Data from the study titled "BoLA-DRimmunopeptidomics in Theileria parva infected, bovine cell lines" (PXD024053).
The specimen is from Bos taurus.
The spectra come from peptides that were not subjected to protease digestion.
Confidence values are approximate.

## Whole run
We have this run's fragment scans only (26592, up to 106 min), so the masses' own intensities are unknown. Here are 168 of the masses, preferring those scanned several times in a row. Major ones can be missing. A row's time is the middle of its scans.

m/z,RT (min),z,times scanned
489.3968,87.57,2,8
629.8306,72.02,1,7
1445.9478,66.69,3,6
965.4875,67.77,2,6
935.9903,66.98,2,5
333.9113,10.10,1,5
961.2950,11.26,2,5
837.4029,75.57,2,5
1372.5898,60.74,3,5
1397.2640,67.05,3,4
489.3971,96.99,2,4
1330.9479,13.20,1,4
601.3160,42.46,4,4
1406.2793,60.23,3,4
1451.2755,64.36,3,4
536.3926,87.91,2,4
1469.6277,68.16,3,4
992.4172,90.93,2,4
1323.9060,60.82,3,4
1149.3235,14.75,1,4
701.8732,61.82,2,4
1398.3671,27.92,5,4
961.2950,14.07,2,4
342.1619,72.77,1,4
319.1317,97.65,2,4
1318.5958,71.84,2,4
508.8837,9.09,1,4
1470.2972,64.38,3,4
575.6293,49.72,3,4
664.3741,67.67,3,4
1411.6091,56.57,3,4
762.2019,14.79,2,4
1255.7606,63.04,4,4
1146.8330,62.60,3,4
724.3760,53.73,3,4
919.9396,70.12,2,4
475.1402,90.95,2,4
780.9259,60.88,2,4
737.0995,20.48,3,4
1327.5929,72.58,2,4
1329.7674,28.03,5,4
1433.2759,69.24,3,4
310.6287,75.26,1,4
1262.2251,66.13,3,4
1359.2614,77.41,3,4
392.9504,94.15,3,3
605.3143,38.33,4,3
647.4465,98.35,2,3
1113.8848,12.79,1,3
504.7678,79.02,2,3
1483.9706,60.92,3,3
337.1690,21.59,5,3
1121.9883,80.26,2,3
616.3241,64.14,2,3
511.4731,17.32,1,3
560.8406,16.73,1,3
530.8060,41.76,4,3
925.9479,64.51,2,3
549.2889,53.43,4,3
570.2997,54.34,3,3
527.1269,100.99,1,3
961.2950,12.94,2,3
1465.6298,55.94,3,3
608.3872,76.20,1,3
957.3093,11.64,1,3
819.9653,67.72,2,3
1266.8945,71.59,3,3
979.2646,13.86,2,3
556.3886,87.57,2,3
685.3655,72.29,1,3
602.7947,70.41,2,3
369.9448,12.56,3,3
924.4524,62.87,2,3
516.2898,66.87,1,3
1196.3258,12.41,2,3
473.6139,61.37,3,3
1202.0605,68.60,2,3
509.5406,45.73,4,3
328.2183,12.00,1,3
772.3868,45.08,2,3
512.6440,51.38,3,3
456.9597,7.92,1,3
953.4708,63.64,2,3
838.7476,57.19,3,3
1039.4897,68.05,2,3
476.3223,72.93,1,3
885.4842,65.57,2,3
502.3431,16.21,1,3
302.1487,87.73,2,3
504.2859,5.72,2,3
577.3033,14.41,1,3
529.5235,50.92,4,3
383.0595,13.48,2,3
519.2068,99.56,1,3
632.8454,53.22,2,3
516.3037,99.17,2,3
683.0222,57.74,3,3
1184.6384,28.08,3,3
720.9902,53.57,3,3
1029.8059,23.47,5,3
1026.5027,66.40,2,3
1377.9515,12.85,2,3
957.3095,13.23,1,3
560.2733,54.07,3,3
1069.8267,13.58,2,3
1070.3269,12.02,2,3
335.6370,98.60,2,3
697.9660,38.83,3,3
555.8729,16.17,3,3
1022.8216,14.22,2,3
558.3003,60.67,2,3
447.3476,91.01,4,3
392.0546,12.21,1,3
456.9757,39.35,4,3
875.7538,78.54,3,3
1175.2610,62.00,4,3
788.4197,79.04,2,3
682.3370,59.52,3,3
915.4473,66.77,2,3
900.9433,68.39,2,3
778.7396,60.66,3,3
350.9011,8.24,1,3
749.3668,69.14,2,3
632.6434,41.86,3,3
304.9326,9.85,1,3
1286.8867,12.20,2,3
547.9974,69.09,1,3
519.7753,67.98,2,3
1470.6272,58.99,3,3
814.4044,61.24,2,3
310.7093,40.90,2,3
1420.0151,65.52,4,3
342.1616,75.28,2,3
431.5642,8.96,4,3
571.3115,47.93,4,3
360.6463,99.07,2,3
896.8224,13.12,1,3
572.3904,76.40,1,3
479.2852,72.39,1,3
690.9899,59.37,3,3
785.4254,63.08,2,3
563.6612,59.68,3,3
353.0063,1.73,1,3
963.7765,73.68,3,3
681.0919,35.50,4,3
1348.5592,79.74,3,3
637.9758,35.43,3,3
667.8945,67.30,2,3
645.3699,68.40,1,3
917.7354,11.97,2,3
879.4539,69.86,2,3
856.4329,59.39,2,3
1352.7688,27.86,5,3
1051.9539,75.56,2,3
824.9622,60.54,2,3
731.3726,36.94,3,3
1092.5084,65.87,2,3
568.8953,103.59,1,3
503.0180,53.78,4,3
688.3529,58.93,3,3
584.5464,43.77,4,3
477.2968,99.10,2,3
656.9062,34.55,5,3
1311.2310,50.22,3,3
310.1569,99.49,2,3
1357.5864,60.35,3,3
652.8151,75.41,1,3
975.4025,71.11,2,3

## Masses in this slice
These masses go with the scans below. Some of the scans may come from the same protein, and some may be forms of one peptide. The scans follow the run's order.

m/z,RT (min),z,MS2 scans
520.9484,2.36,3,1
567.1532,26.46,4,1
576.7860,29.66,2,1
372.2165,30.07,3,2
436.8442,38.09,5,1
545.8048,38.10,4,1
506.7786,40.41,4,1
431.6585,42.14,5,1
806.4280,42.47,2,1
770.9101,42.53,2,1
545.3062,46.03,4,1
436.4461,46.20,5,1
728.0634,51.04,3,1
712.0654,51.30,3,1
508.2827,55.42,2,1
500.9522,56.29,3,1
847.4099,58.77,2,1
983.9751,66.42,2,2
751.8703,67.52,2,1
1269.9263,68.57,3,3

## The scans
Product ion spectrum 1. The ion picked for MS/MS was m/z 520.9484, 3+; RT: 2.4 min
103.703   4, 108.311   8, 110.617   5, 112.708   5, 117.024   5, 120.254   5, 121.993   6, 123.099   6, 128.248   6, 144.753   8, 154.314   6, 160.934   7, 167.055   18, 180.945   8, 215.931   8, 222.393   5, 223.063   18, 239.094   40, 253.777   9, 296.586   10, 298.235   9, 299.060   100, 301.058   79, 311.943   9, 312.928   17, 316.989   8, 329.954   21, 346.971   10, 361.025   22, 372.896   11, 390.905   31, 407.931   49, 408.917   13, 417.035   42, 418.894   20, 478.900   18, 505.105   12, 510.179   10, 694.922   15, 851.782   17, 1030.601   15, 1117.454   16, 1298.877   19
Hits: unidentified

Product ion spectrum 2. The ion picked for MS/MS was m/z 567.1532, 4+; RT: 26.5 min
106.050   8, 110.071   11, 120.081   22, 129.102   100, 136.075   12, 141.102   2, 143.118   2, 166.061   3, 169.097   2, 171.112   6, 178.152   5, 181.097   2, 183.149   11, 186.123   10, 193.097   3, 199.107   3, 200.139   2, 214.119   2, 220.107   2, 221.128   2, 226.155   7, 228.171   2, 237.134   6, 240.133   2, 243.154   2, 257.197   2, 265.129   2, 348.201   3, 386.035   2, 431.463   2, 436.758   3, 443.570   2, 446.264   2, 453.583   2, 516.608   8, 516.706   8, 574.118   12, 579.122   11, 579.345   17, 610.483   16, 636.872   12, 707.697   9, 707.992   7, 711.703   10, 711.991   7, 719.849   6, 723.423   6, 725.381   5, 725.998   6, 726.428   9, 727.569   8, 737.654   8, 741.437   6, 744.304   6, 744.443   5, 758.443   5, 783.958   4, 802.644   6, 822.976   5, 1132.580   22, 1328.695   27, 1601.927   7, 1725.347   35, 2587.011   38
Hits: unknown

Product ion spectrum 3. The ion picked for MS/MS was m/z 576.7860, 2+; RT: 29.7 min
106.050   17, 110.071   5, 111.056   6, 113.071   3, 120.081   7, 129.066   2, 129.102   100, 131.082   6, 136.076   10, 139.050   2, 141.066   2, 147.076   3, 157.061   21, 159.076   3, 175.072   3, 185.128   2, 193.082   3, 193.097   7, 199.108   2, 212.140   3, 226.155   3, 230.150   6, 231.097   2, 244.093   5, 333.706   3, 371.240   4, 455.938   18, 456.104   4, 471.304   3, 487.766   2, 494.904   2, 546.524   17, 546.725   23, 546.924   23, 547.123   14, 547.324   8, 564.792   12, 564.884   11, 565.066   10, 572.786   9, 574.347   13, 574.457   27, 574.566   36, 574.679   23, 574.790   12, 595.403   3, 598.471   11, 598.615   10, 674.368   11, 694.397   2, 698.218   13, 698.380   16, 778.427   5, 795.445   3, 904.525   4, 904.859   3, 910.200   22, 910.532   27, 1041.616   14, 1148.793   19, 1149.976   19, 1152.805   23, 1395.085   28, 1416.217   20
Hits: unassigned

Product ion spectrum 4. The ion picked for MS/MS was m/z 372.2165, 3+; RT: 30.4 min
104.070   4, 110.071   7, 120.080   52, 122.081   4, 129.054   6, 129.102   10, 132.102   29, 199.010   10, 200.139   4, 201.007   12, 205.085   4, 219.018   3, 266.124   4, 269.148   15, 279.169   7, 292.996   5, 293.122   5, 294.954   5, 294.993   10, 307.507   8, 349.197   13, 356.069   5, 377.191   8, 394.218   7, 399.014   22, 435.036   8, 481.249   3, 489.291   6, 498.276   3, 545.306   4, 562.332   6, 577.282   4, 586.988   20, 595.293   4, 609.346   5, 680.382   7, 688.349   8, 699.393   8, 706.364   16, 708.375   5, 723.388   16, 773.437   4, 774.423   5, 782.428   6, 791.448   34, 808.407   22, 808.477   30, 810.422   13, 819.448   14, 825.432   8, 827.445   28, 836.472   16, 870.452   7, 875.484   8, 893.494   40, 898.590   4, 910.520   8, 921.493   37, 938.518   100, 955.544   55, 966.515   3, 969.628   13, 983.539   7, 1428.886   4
Hits:
* KGAHSKNLFL (probable, 95%)
From: Prolyl-tRNA synthetase associated domain-containing protein 1 (PRORSD1, A1A4Q2)
Assignments:
132.102  y1
279.169  y2
394.218  b4
481.249  b5
609.346  b6
723.388  b7
836.472  b8
983.539  b9
120.080  b3-H2O++
377.191  b4-NH3
706.364  b7-NH3
819.448  b8-NH3
966.515  b9-NH3
808.477  a8
955.544  a9
266.124  internal-GAH
110.071  H immonium

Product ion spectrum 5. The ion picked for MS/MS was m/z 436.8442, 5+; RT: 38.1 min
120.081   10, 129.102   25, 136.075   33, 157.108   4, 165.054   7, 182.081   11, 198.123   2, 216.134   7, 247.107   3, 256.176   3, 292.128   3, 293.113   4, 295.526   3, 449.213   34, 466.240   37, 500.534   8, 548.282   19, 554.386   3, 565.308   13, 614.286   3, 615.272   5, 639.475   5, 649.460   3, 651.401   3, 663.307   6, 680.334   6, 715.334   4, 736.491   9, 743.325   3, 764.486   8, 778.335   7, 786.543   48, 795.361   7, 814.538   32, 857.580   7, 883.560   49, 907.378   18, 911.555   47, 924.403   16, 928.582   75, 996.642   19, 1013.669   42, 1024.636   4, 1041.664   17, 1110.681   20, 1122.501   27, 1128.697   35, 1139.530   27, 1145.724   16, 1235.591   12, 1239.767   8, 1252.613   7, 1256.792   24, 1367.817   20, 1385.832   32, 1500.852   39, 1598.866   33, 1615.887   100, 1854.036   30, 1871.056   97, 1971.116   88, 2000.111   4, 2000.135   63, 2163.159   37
Hits:
* RIRKLFNLSKEDDVRQY (secure, 99%)
From: Small ribosomal subunit protein eS6 (RPS6, Q5E995)
Assignments:
182.081  y1
466.240  y3
565.308  y4
680.334  y5
795.361  y6
924.403  y7
1139.530  y9
1252.613  y10
554.386  b4
814.538  b6
928.582  b7
1041.664  b8
1128.697  b9
1256.792  b10
1385.832  b11
1500.852  b12
1615.887  b13
1871.056  b15
292.128  y2-H2O
293.113  y2-NH3
449.213  y3-NH3
548.282  y4-NH3
663.307  y5-NH3
778.335  y6-NH3
907.378  y7-NH3
1122.501  y9-NH3
1235.591  y10-NH3
649.460  b5-H2O
911.555  b7-NH3
1024.636  b8-NH3
1110.681  b9-H2O
1239.767  b10-NH3
1367.817  b11-H2O
1598.866  b13-NH3
1854.036  b15-NH3
786.543  a6
1013.669  a8
198.123  internal-SK-H2O
216.134  internal-SK
256.176  internal-VR
120.081  F immonium
136.075  Y immonium

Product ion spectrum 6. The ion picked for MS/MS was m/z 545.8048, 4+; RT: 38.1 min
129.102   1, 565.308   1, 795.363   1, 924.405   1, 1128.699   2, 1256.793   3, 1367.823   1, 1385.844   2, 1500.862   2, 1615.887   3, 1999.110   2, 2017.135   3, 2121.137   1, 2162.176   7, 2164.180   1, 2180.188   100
The same neutral mass as scan 5, at another charge and at about the same time. Recurring here: that scan's b9, b10, b11, b12, b13, y4, y6 and y7.
Hits:
* RIRKLFNLSKEDDVRQY (probable, 90%)
From: Small ribosomal subunit protein eS6 (RPS6, Q5E995)
Assignments:
565.308  y4
795.363  y6
924.405  y7
1128.699  b9
1256.793  b10
1385.844  b11
1500.862  b12
1615.887  b13
1999.110  b16
1367.823  b11-H2O
2180.188  precursor

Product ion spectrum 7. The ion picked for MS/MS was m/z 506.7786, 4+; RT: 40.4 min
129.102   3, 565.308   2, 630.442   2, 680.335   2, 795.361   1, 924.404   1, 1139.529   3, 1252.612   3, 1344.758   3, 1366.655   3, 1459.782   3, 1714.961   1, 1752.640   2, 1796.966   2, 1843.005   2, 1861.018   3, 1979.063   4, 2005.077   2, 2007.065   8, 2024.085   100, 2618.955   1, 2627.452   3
Against scan 5, this peptide measures about 156.10 Da lighter. Recurring here: that scan's y4, y5, y6, y7, y9 and y10. Shifted by that mass: that scan's b12 to 1344.758 (b11 here), b13 to 1459.782 (b12 here), b15 to 1714.961 (b14 here).
Hits:
* IRKLFNLSKEDDVRQY (secure, 99%)
From: Small ribosomal subunit protein eS6 (RPS6, Q5E995)
Assignments:
565.308  y4
680.335  y5
795.361  y6
924.404  y7
1139.529  y9
1252.612  y10
1366.655  y11
1344.758  b11
1459.782  b12
1714.961  b14
1843.005  b15
2024.085  precursor

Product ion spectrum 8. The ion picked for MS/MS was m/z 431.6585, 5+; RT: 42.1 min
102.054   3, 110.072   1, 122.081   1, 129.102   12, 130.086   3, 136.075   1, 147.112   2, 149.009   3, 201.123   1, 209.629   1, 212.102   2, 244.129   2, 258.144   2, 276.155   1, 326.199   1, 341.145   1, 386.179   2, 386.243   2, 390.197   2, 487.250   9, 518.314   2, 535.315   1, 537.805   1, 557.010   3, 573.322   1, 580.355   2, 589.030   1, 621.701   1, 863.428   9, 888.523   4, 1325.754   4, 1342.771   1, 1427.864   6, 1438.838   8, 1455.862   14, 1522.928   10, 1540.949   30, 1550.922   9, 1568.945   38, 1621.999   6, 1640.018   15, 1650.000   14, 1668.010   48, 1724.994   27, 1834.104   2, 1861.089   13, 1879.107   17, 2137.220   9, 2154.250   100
Hits:
* IRDRTRFIRQLIVPNEK (probable, 90%)
From: AP-3 complex subunit beta-1 (AP3B1, Q32PG1)
Assignments:
147.112  y1
276.155  y2
390.197  y3
487.250  y4
244.129  y4++
1342.771  b10
1455.862  b11
1568.945  b12
1668.010  b13
589.030  b14+++
1879.107  b15
129.102  y1-H2O
130.086  y1-NH3
258.144  y2-H2O
1325.754  b10-NH3
1438.838  b11-NH3
1550.922  b12-H2O
1650.000  b13-H2O
1861.089  b15-H2O
1427.864  a11
1540.949  a12
1640.018  a13
2154.250  precursor
212.102  internal-PN
341.145  internal-PNE
102.054  E immonium

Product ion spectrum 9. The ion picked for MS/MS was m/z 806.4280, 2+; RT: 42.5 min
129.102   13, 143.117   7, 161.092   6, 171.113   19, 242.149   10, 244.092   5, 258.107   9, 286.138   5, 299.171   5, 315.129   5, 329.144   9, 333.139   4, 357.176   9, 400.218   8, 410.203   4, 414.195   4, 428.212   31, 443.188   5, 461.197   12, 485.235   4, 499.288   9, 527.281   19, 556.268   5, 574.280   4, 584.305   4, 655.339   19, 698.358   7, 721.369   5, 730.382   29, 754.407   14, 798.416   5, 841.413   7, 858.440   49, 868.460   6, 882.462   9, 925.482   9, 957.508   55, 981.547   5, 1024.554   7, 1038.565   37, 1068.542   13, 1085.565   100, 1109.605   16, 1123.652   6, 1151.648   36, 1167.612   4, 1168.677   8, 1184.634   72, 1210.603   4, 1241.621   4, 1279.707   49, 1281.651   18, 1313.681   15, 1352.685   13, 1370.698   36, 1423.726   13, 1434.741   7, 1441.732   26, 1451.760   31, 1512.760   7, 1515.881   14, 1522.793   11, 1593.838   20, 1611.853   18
Hits:
* VAAGEVQVQRLQGDAA (secure, 99%)
From: Immunoglobulin superfamily member 8 (IGSF8, F1MTR4)
Assignments:
161.092  y2
333.139  y4
461.197  y5
574.280  y6
730.382  y7
858.440  y8
957.508  y9
1085.565  y10
1184.634  y11
1313.681  y12
1370.698  y13
1441.732  y14
721.369  y14++
1512.760  y15
171.113  b2
242.149  b3
299.171  b4
428.212  b5
527.281  b6
655.339  b7
754.407  b8
882.462  b9
1038.565  b10
1151.648  b11
1279.707  b12
1451.760  b14
1522.793  b15
258.107  y3-H2O
315.129  y4-H2O
443.188  y5-H2O
556.268  y6-H2O
841.413  y8-NH3
1068.542  y10-NH3
1167.612  y11-NH3
584.305  y11-NH3++
1352.685  y13-H2O
1423.726  y14-H2O
410.203  b5-H2O
1434.741  b14-NH3
143.117  a2
400.218  a5
499.288  a6
1123.652  a11
244.092  internal-GDA
286.138  internal-GEV
329.144  internal-AAGE
357.176  internal-EVQ
414.195  internal-GEVQ

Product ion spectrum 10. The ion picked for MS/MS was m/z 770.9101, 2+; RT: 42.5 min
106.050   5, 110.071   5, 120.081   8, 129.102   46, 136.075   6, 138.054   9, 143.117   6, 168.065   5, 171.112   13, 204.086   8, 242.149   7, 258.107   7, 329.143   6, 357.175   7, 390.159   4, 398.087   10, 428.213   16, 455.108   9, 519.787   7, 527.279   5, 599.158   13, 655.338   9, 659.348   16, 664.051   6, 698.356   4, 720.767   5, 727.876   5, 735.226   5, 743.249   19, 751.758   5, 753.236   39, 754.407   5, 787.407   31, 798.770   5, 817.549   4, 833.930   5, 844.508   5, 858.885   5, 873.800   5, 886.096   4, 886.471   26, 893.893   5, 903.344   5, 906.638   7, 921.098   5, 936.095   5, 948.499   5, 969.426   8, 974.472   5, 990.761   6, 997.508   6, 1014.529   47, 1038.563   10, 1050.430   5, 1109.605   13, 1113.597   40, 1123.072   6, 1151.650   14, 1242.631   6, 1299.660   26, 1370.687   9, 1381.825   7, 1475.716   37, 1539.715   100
Against scan 9, the neutral mass is about 71.04 Da lighter. Recurring here: that scan's b2, b3, b5, b6, b7, b8, b10 and b11. Moved by the same mass: that scan's y5 to 390.159 (y4 here), y7 to 659.348 (y6 here), y8 to 787.407 (y7 here), y9 to 886.471 (y8 here), y10 to 1014.529 (y9 here).
Hits:
* VAAGEVQVQRLQGDA (secure, 99%)
From: Immunoglobulin superfamily member 8 (IGSF8, F1MTR4)
Assignments:
390.159  y4
659.348  y6
787.407  y7
886.471  y8
1014.529  y9
1113.597  y10
1242.631  y11
1299.660  y12
1370.687  y13
171.112  b2
242.149  b3
428.213  b5
527.279  b6
655.338  b7
754.407  b8
1038.563  b10
519.787  b10++
1151.650  b11
997.508  y9-NH3
143.117  a2
258.107  internal-AGE
329.143  internal-AAGE
357.175  internal-EVQ

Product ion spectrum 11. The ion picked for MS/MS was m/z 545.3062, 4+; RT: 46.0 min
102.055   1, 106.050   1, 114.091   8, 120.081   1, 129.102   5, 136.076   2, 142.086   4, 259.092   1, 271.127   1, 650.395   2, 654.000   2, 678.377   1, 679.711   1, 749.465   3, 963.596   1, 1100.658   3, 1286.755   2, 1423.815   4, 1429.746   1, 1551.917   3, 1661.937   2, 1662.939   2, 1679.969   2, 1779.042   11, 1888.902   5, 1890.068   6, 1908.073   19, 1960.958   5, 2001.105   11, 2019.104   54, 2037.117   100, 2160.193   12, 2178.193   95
Hits:
* (+42.01)-VEEVQKHSVHTLVFRSLK (secure, 99%)
From: Pleiotropic regulator 1 (PLRG1, Q2KID6)
Assignments:
650.395  y5
749.465  y6
963.596  y8
1100.658  y9
1286.755  y11
1423.815  y12
1551.917  y13
1679.969  y14
1779.042  y15
1908.073  y16
2037.117  y17
679.711  y17+++
142.086  b1
271.127  b2
1429.746  b12
129.102  y1-H2O
1662.939  y14-NH3
1890.068  y16-H2O
2019.104  y17-H2O
114.091  a1
2178.193  precursor
259.092  internal-EE
102.055  E immonium
120.081  F immonium

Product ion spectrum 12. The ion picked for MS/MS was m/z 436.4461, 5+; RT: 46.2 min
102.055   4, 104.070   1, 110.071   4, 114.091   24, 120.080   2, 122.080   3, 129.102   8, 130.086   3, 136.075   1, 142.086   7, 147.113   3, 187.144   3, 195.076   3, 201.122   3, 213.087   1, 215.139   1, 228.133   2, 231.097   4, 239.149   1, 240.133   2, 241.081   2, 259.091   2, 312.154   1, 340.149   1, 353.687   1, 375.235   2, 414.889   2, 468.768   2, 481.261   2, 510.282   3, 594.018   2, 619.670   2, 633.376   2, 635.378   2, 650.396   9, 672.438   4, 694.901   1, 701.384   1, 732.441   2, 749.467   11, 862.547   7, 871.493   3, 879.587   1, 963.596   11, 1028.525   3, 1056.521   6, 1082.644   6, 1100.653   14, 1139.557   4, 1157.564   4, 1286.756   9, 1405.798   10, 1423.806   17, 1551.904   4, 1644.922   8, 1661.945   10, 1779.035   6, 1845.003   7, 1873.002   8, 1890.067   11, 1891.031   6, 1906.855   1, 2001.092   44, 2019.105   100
The same neutral mass as scan 11, at another charge and at about the same time. Recurring here: that scan's y5, y6, y8, y9, y11, y12, y13 and y15.
Hits:
* (+42.01)-VEEVQKHSVHTLVFRSLK (secure, 99%)
From: Pleiotropic regulator 1 (PLRG1, Q2KID6)
Assignments:
147.113  y1
650.396  y5
749.467  y6
375.235  y6++
862.547  y7
963.596  y8
1100.653  y9
1286.756  y11
1423.806  y12
1551.904  y13
1779.035  y15
142.086  b1
129.102  y1-H2O
130.086  y1-NH3
633.376  y5-NH3
732.441  y6-NH3
1082.644  y9-H2O
1405.798  y12-H2O
1661.945  y14-H2O
1890.067  y16-H2O
1891.031  y16-NH3
2019.105  y17-H2O
114.091  a1
187.144  internal-TL-CO
201.122  internal-SL
215.139  internal-TL
228.133  internal-VQ
231.097  internal-EE-CO
241.081  internal-EE-H2O
259.091  internal-EE
102.055  E immonium
110.071  H immonium
120.080  F immonium

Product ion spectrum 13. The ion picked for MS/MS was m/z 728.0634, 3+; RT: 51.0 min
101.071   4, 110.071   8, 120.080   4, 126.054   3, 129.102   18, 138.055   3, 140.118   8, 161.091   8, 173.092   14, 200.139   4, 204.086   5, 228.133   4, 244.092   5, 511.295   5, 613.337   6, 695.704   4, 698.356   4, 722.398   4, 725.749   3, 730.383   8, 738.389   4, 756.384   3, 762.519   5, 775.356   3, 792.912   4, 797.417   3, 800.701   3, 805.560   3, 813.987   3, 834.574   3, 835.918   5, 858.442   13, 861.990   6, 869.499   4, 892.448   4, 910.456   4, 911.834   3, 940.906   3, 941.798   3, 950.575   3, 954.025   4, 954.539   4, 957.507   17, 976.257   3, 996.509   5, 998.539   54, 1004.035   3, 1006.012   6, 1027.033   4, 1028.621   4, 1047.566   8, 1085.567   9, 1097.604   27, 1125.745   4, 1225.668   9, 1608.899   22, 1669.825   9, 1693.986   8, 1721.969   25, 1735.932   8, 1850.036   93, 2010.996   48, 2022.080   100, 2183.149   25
Against scan 9, this peptide measures about 570.33 Da heavier. Recurring here: that scan's y2, y7, y8, y9 and y10. Shifted by that mass: that scan's b4 to 869.499 (b9 here), b5 to 998.539 (b10 here), b6 to 1097.604 (b11 here), b7 to 1225.668 (b12 here), b10 to 1608.899 (b15 here).
Hits:
* IFGPRVAAGEVQVQRLQGDAA (secure, 99%)
From: Immunoglobulin superfamily member 8 (IGSF8, F1MTR4)
Assignments:
161.091  y2
730.383  y7
858.442  y8
957.507  y9
1085.567  y10
869.499  b9
998.539  b10
1097.604  b11
1225.668  b12
613.337  b12++
1608.899  b15
1721.969  b16
1850.036  b17
954.025  b18++
2022.080  b19
797.417  y16-H2O++
1693.986  a16
200.139  internal-VQ-CO
228.133  internal-VQ
244.092  internal-GDA
101.071  Q immonium
120.080  F immonium

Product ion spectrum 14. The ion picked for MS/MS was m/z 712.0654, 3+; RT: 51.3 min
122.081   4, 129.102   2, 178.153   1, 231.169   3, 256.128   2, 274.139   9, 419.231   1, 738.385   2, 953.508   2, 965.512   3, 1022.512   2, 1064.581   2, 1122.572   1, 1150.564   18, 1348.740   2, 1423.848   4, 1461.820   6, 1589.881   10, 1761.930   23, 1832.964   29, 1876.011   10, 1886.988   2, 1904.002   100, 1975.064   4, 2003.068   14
Hits:
* GPRVAAGEVQVQRLQGDAAVL (secure, 99%)
From: Immunoglobulin superfamily member 8 (IGSF8, F1MTR4)
Assignments:
231.169  y2
738.385  b8
419.231  b9++
965.512  b10
1064.581  b11
1348.740  b13
1461.820  b14
1589.881  b15
1761.930  b17
1832.964  b18
1904.002  b19
2003.068  b20
1886.988  b19-NH3
1876.011  a19
1975.064  a20

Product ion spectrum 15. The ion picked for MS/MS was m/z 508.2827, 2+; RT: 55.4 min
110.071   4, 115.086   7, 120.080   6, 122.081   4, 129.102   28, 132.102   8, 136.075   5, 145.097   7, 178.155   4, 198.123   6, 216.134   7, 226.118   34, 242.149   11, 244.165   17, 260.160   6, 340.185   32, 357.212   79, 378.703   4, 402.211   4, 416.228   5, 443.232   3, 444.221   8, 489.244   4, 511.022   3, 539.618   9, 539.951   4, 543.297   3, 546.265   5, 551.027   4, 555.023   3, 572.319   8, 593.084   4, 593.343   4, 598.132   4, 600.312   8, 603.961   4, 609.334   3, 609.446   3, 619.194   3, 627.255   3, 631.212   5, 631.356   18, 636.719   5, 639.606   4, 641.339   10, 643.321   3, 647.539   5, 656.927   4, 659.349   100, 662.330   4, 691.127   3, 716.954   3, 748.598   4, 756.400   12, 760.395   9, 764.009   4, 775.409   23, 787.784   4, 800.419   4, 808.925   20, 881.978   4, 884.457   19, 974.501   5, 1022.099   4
Hits:
* SKWSGIPQL (probable, 95%)
From: Transient receptor potential cation channel subfamily C member 4 associated protein (TRPC4AP, F1N232)
Assignments:
132.102  y1
260.160  y2
357.212  y3
800.419  y7
216.134  b2
402.211  b3
489.244  b4
546.265  b5
659.349  b6
756.400  b7
378.703  b7++
884.457  b8
242.149  y2-H2O
340.185  y3-NH3
198.123  b2-H2O
641.339  b6-H2O
631.356  a6
226.118  internal-PQ
444.221  internal-WSGI

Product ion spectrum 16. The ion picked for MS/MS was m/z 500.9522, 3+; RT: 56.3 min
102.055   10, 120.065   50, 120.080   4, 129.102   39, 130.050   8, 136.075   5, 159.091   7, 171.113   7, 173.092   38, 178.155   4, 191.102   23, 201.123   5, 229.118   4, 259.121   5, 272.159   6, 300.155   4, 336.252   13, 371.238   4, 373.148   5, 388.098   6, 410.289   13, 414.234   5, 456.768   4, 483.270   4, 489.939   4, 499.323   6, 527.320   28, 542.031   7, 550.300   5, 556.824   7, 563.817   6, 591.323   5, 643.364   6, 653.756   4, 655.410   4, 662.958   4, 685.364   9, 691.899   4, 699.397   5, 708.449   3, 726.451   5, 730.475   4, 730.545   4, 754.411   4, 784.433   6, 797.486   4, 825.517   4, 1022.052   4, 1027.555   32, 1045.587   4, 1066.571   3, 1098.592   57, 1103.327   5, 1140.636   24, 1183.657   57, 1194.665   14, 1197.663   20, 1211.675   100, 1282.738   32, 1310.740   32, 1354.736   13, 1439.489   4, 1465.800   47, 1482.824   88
Hits:
* KGEVIKAWDIAVAT (secure, 99%)
From: Peptidyl-prolyl cis-trans isomerase FKBP4 (FKBP4, Q9TRY0)
Assignments:
120.065  y1
191.102  y2
414.234  b4
527.320  b5
655.410  b6
726.451  b7
456.768  b8++
1027.555  b9
1140.636  b10
1211.675  b11
1310.740  b12
102.055  y1-H2O
173.092  y2-H2O
272.159  y3-H2O
1354.736  y13-H2O
499.323  a5
171.113  internal-AV
201.123  internal-EV-CO
229.118  internal-EV
300.155  internal-DIA
373.148  internal-AWD
159.091  W immonium

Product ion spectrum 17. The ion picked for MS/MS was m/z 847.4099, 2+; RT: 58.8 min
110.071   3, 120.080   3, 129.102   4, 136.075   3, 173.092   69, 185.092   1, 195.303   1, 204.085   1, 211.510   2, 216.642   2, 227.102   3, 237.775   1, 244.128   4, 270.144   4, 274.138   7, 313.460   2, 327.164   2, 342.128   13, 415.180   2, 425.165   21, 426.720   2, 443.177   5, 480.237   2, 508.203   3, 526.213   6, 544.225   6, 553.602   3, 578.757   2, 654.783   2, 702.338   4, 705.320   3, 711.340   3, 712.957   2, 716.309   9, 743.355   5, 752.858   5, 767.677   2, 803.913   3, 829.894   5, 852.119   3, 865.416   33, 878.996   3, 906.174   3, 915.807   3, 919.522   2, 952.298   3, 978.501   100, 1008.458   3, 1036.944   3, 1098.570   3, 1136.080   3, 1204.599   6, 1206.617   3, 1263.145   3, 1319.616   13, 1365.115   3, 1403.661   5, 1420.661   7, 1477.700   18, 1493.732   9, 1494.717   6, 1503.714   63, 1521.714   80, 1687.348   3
Hits:
* RPVYSFDIPEDTTPG (probable, 90%)
From: Protocadherin Fat 4 (FAT4, E1B949)
Assignments:
173.092  y2
274.138  y3
716.309  y7
865.416  b7
978.501  b8
1204.599  b10
1319.616  b11
1420.661  b12
1521.714  b13
1403.661  b12-NH3
1503.714  b13-H2O
752.858  b13-NH3++
227.102  internal-PE
342.128  internal-PED
415.180  internal-DTTP
443.177  internal-PEDT
544.225  internal-PEDTT
120.080  F immonium
136.075  Y immonium

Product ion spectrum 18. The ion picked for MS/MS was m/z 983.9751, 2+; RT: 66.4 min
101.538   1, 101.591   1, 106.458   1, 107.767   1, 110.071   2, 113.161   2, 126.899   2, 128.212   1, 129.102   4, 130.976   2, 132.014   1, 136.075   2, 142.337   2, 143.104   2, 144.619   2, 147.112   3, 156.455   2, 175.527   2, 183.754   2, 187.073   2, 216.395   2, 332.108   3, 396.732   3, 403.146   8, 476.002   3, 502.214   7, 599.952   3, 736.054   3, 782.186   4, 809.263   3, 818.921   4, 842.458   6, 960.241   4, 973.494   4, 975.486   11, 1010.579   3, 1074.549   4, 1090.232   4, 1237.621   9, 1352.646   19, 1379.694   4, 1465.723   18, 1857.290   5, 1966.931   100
Hits:
* DSEAVLDYVMTRPDLDK (secure, 99%)
From: Protein ABHD13 (ABHD13, A7MB66)
Assignments:
147.112  y1
975.486  y8
1074.549  y9
1237.621  y10
1352.646  y11
1465.723  y12
332.108  b3
403.146  b4
502.214  b5
129.102  y1-H2O
1966.931  precursor
136.075  Y immonium

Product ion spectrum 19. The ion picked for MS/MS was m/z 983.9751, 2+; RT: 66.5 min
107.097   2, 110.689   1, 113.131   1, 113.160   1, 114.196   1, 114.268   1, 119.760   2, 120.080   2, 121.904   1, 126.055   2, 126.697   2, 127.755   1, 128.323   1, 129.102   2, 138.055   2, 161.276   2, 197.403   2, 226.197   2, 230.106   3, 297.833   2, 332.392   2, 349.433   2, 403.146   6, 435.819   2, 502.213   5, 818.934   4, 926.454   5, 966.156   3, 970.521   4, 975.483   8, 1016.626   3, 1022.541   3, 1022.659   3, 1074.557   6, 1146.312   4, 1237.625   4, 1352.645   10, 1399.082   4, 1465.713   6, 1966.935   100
The same precursor as scan 18 and at about the same time. Recurring here: scan 18's b4, b5, y8, y9, y10, y11 and y12.
Hits:
* DSEAVLDYVMTRPDLDK (probable, 90%)
From: Protein ABHD13 (ABHD13, A7MB66)
Assignments:
975.483  y8
1074.557  y9
1237.625  y10
1352.645  y11
1465.713  y12
926.454  y16++
403.146  b4
502.213  b5
129.102  y1-H2O
1966.935  precursor

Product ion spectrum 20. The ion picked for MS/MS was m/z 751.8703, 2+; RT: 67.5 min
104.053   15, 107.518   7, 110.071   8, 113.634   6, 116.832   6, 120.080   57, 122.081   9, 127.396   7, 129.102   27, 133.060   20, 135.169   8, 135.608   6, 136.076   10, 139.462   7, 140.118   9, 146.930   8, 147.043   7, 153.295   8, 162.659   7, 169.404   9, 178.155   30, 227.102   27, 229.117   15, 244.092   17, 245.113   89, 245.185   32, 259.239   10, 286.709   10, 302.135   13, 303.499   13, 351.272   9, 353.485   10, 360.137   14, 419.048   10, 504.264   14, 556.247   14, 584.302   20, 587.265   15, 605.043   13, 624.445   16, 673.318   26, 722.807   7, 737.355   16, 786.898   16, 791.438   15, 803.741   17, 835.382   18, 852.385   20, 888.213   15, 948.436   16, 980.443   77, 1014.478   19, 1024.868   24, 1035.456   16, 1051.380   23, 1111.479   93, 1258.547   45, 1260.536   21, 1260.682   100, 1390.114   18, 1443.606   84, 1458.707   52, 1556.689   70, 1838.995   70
Hits:
* RGTTSYADQMFLL (probable, 90%)
From: Transient receptor potential cation channel subfamily C member 4 associated protein (TRPC4AP, F1N232)
Assignments:
245.185  y2
737.355  b7
852.385  b8
980.443  b9
1111.479  b10
556.247  b10++
1258.547  b11
104.053  M immonium
120.080  F immonium
136.076  Y immonium

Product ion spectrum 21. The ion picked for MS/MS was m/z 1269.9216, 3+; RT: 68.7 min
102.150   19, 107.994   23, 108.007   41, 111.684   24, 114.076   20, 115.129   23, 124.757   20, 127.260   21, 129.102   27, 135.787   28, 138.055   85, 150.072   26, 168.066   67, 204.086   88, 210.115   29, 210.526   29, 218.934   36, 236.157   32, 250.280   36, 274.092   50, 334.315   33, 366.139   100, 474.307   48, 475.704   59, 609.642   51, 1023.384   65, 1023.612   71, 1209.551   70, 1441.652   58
Hits: no reliable match

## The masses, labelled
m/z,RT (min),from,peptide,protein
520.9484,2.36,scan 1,no label,-
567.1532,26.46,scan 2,no label,-
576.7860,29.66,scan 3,no label,-
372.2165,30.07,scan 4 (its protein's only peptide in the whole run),KGAHSKNLFL,PRORSD1 (rests on one peptide)
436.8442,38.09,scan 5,RIRKLFNLSKEDDVRQY,RPS6
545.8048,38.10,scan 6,RIRKLFNLSKEDDVRQY,RPS6
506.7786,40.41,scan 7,IRKLFNLSKEDDVRQY,RPS6
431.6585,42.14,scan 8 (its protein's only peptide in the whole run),IRDRTRFIRQLIVPNEK,AP3B1 (rests on one peptide)
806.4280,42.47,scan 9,VAAGEVQVQRLQGDAA,IGSF8
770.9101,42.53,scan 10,VAAGEVQVQRLQGDA,IGSF8
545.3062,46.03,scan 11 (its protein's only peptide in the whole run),(+42.01)-VEEVQKHSVHTLVFRSLK,PLRG1 (rests on one peptide)
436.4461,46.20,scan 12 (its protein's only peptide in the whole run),(+42.01)-VEEVQKHSVHTLVFRSLK,PLRG1 (rests on one peptide)
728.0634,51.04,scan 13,IFGPRVAAGEVQVQRLQGDAA,IGSF8
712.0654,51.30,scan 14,GPRVAAGEVQVQRLQGDAAVL,IGSF8
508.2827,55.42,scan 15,SKWSGIPQL,TRPC4AP
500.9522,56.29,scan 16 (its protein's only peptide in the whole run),KGEVIKAWDIAVAT,FKBP4 (rests on one peptide)
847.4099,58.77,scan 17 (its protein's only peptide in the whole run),RPVYSFDIPEDTTPG,FAT4 (rests on one peptide)
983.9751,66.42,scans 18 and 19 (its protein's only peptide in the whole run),DSEAVLDYVMTRPDLDK,ABHD13 (rests on one peptide)
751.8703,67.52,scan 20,RGTTSYADQMFLL,TRPC4AP
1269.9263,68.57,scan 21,no label,-

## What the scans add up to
- Scans 5, 6 and 7: 2 peptides of Small ribosomal subunit protein eS6 (RPS6, Q5E995). These scans cover residues 140-156 of its 249 residues.
- Scans 9, 10, 13 and 14: 4 peptides of Immunoglobulin superfamily member 8 (IGSF8, F1MTR4). These scans cover residues 87-109 of its 610 residues.
- Scans 15 and 20: 2 peptides of Transient receptor potential cation channel subfamily C member 4 associated protein (TRPC4AP, F1N232). These scans cover residues 69-77 and 544-556 of its 797 residues.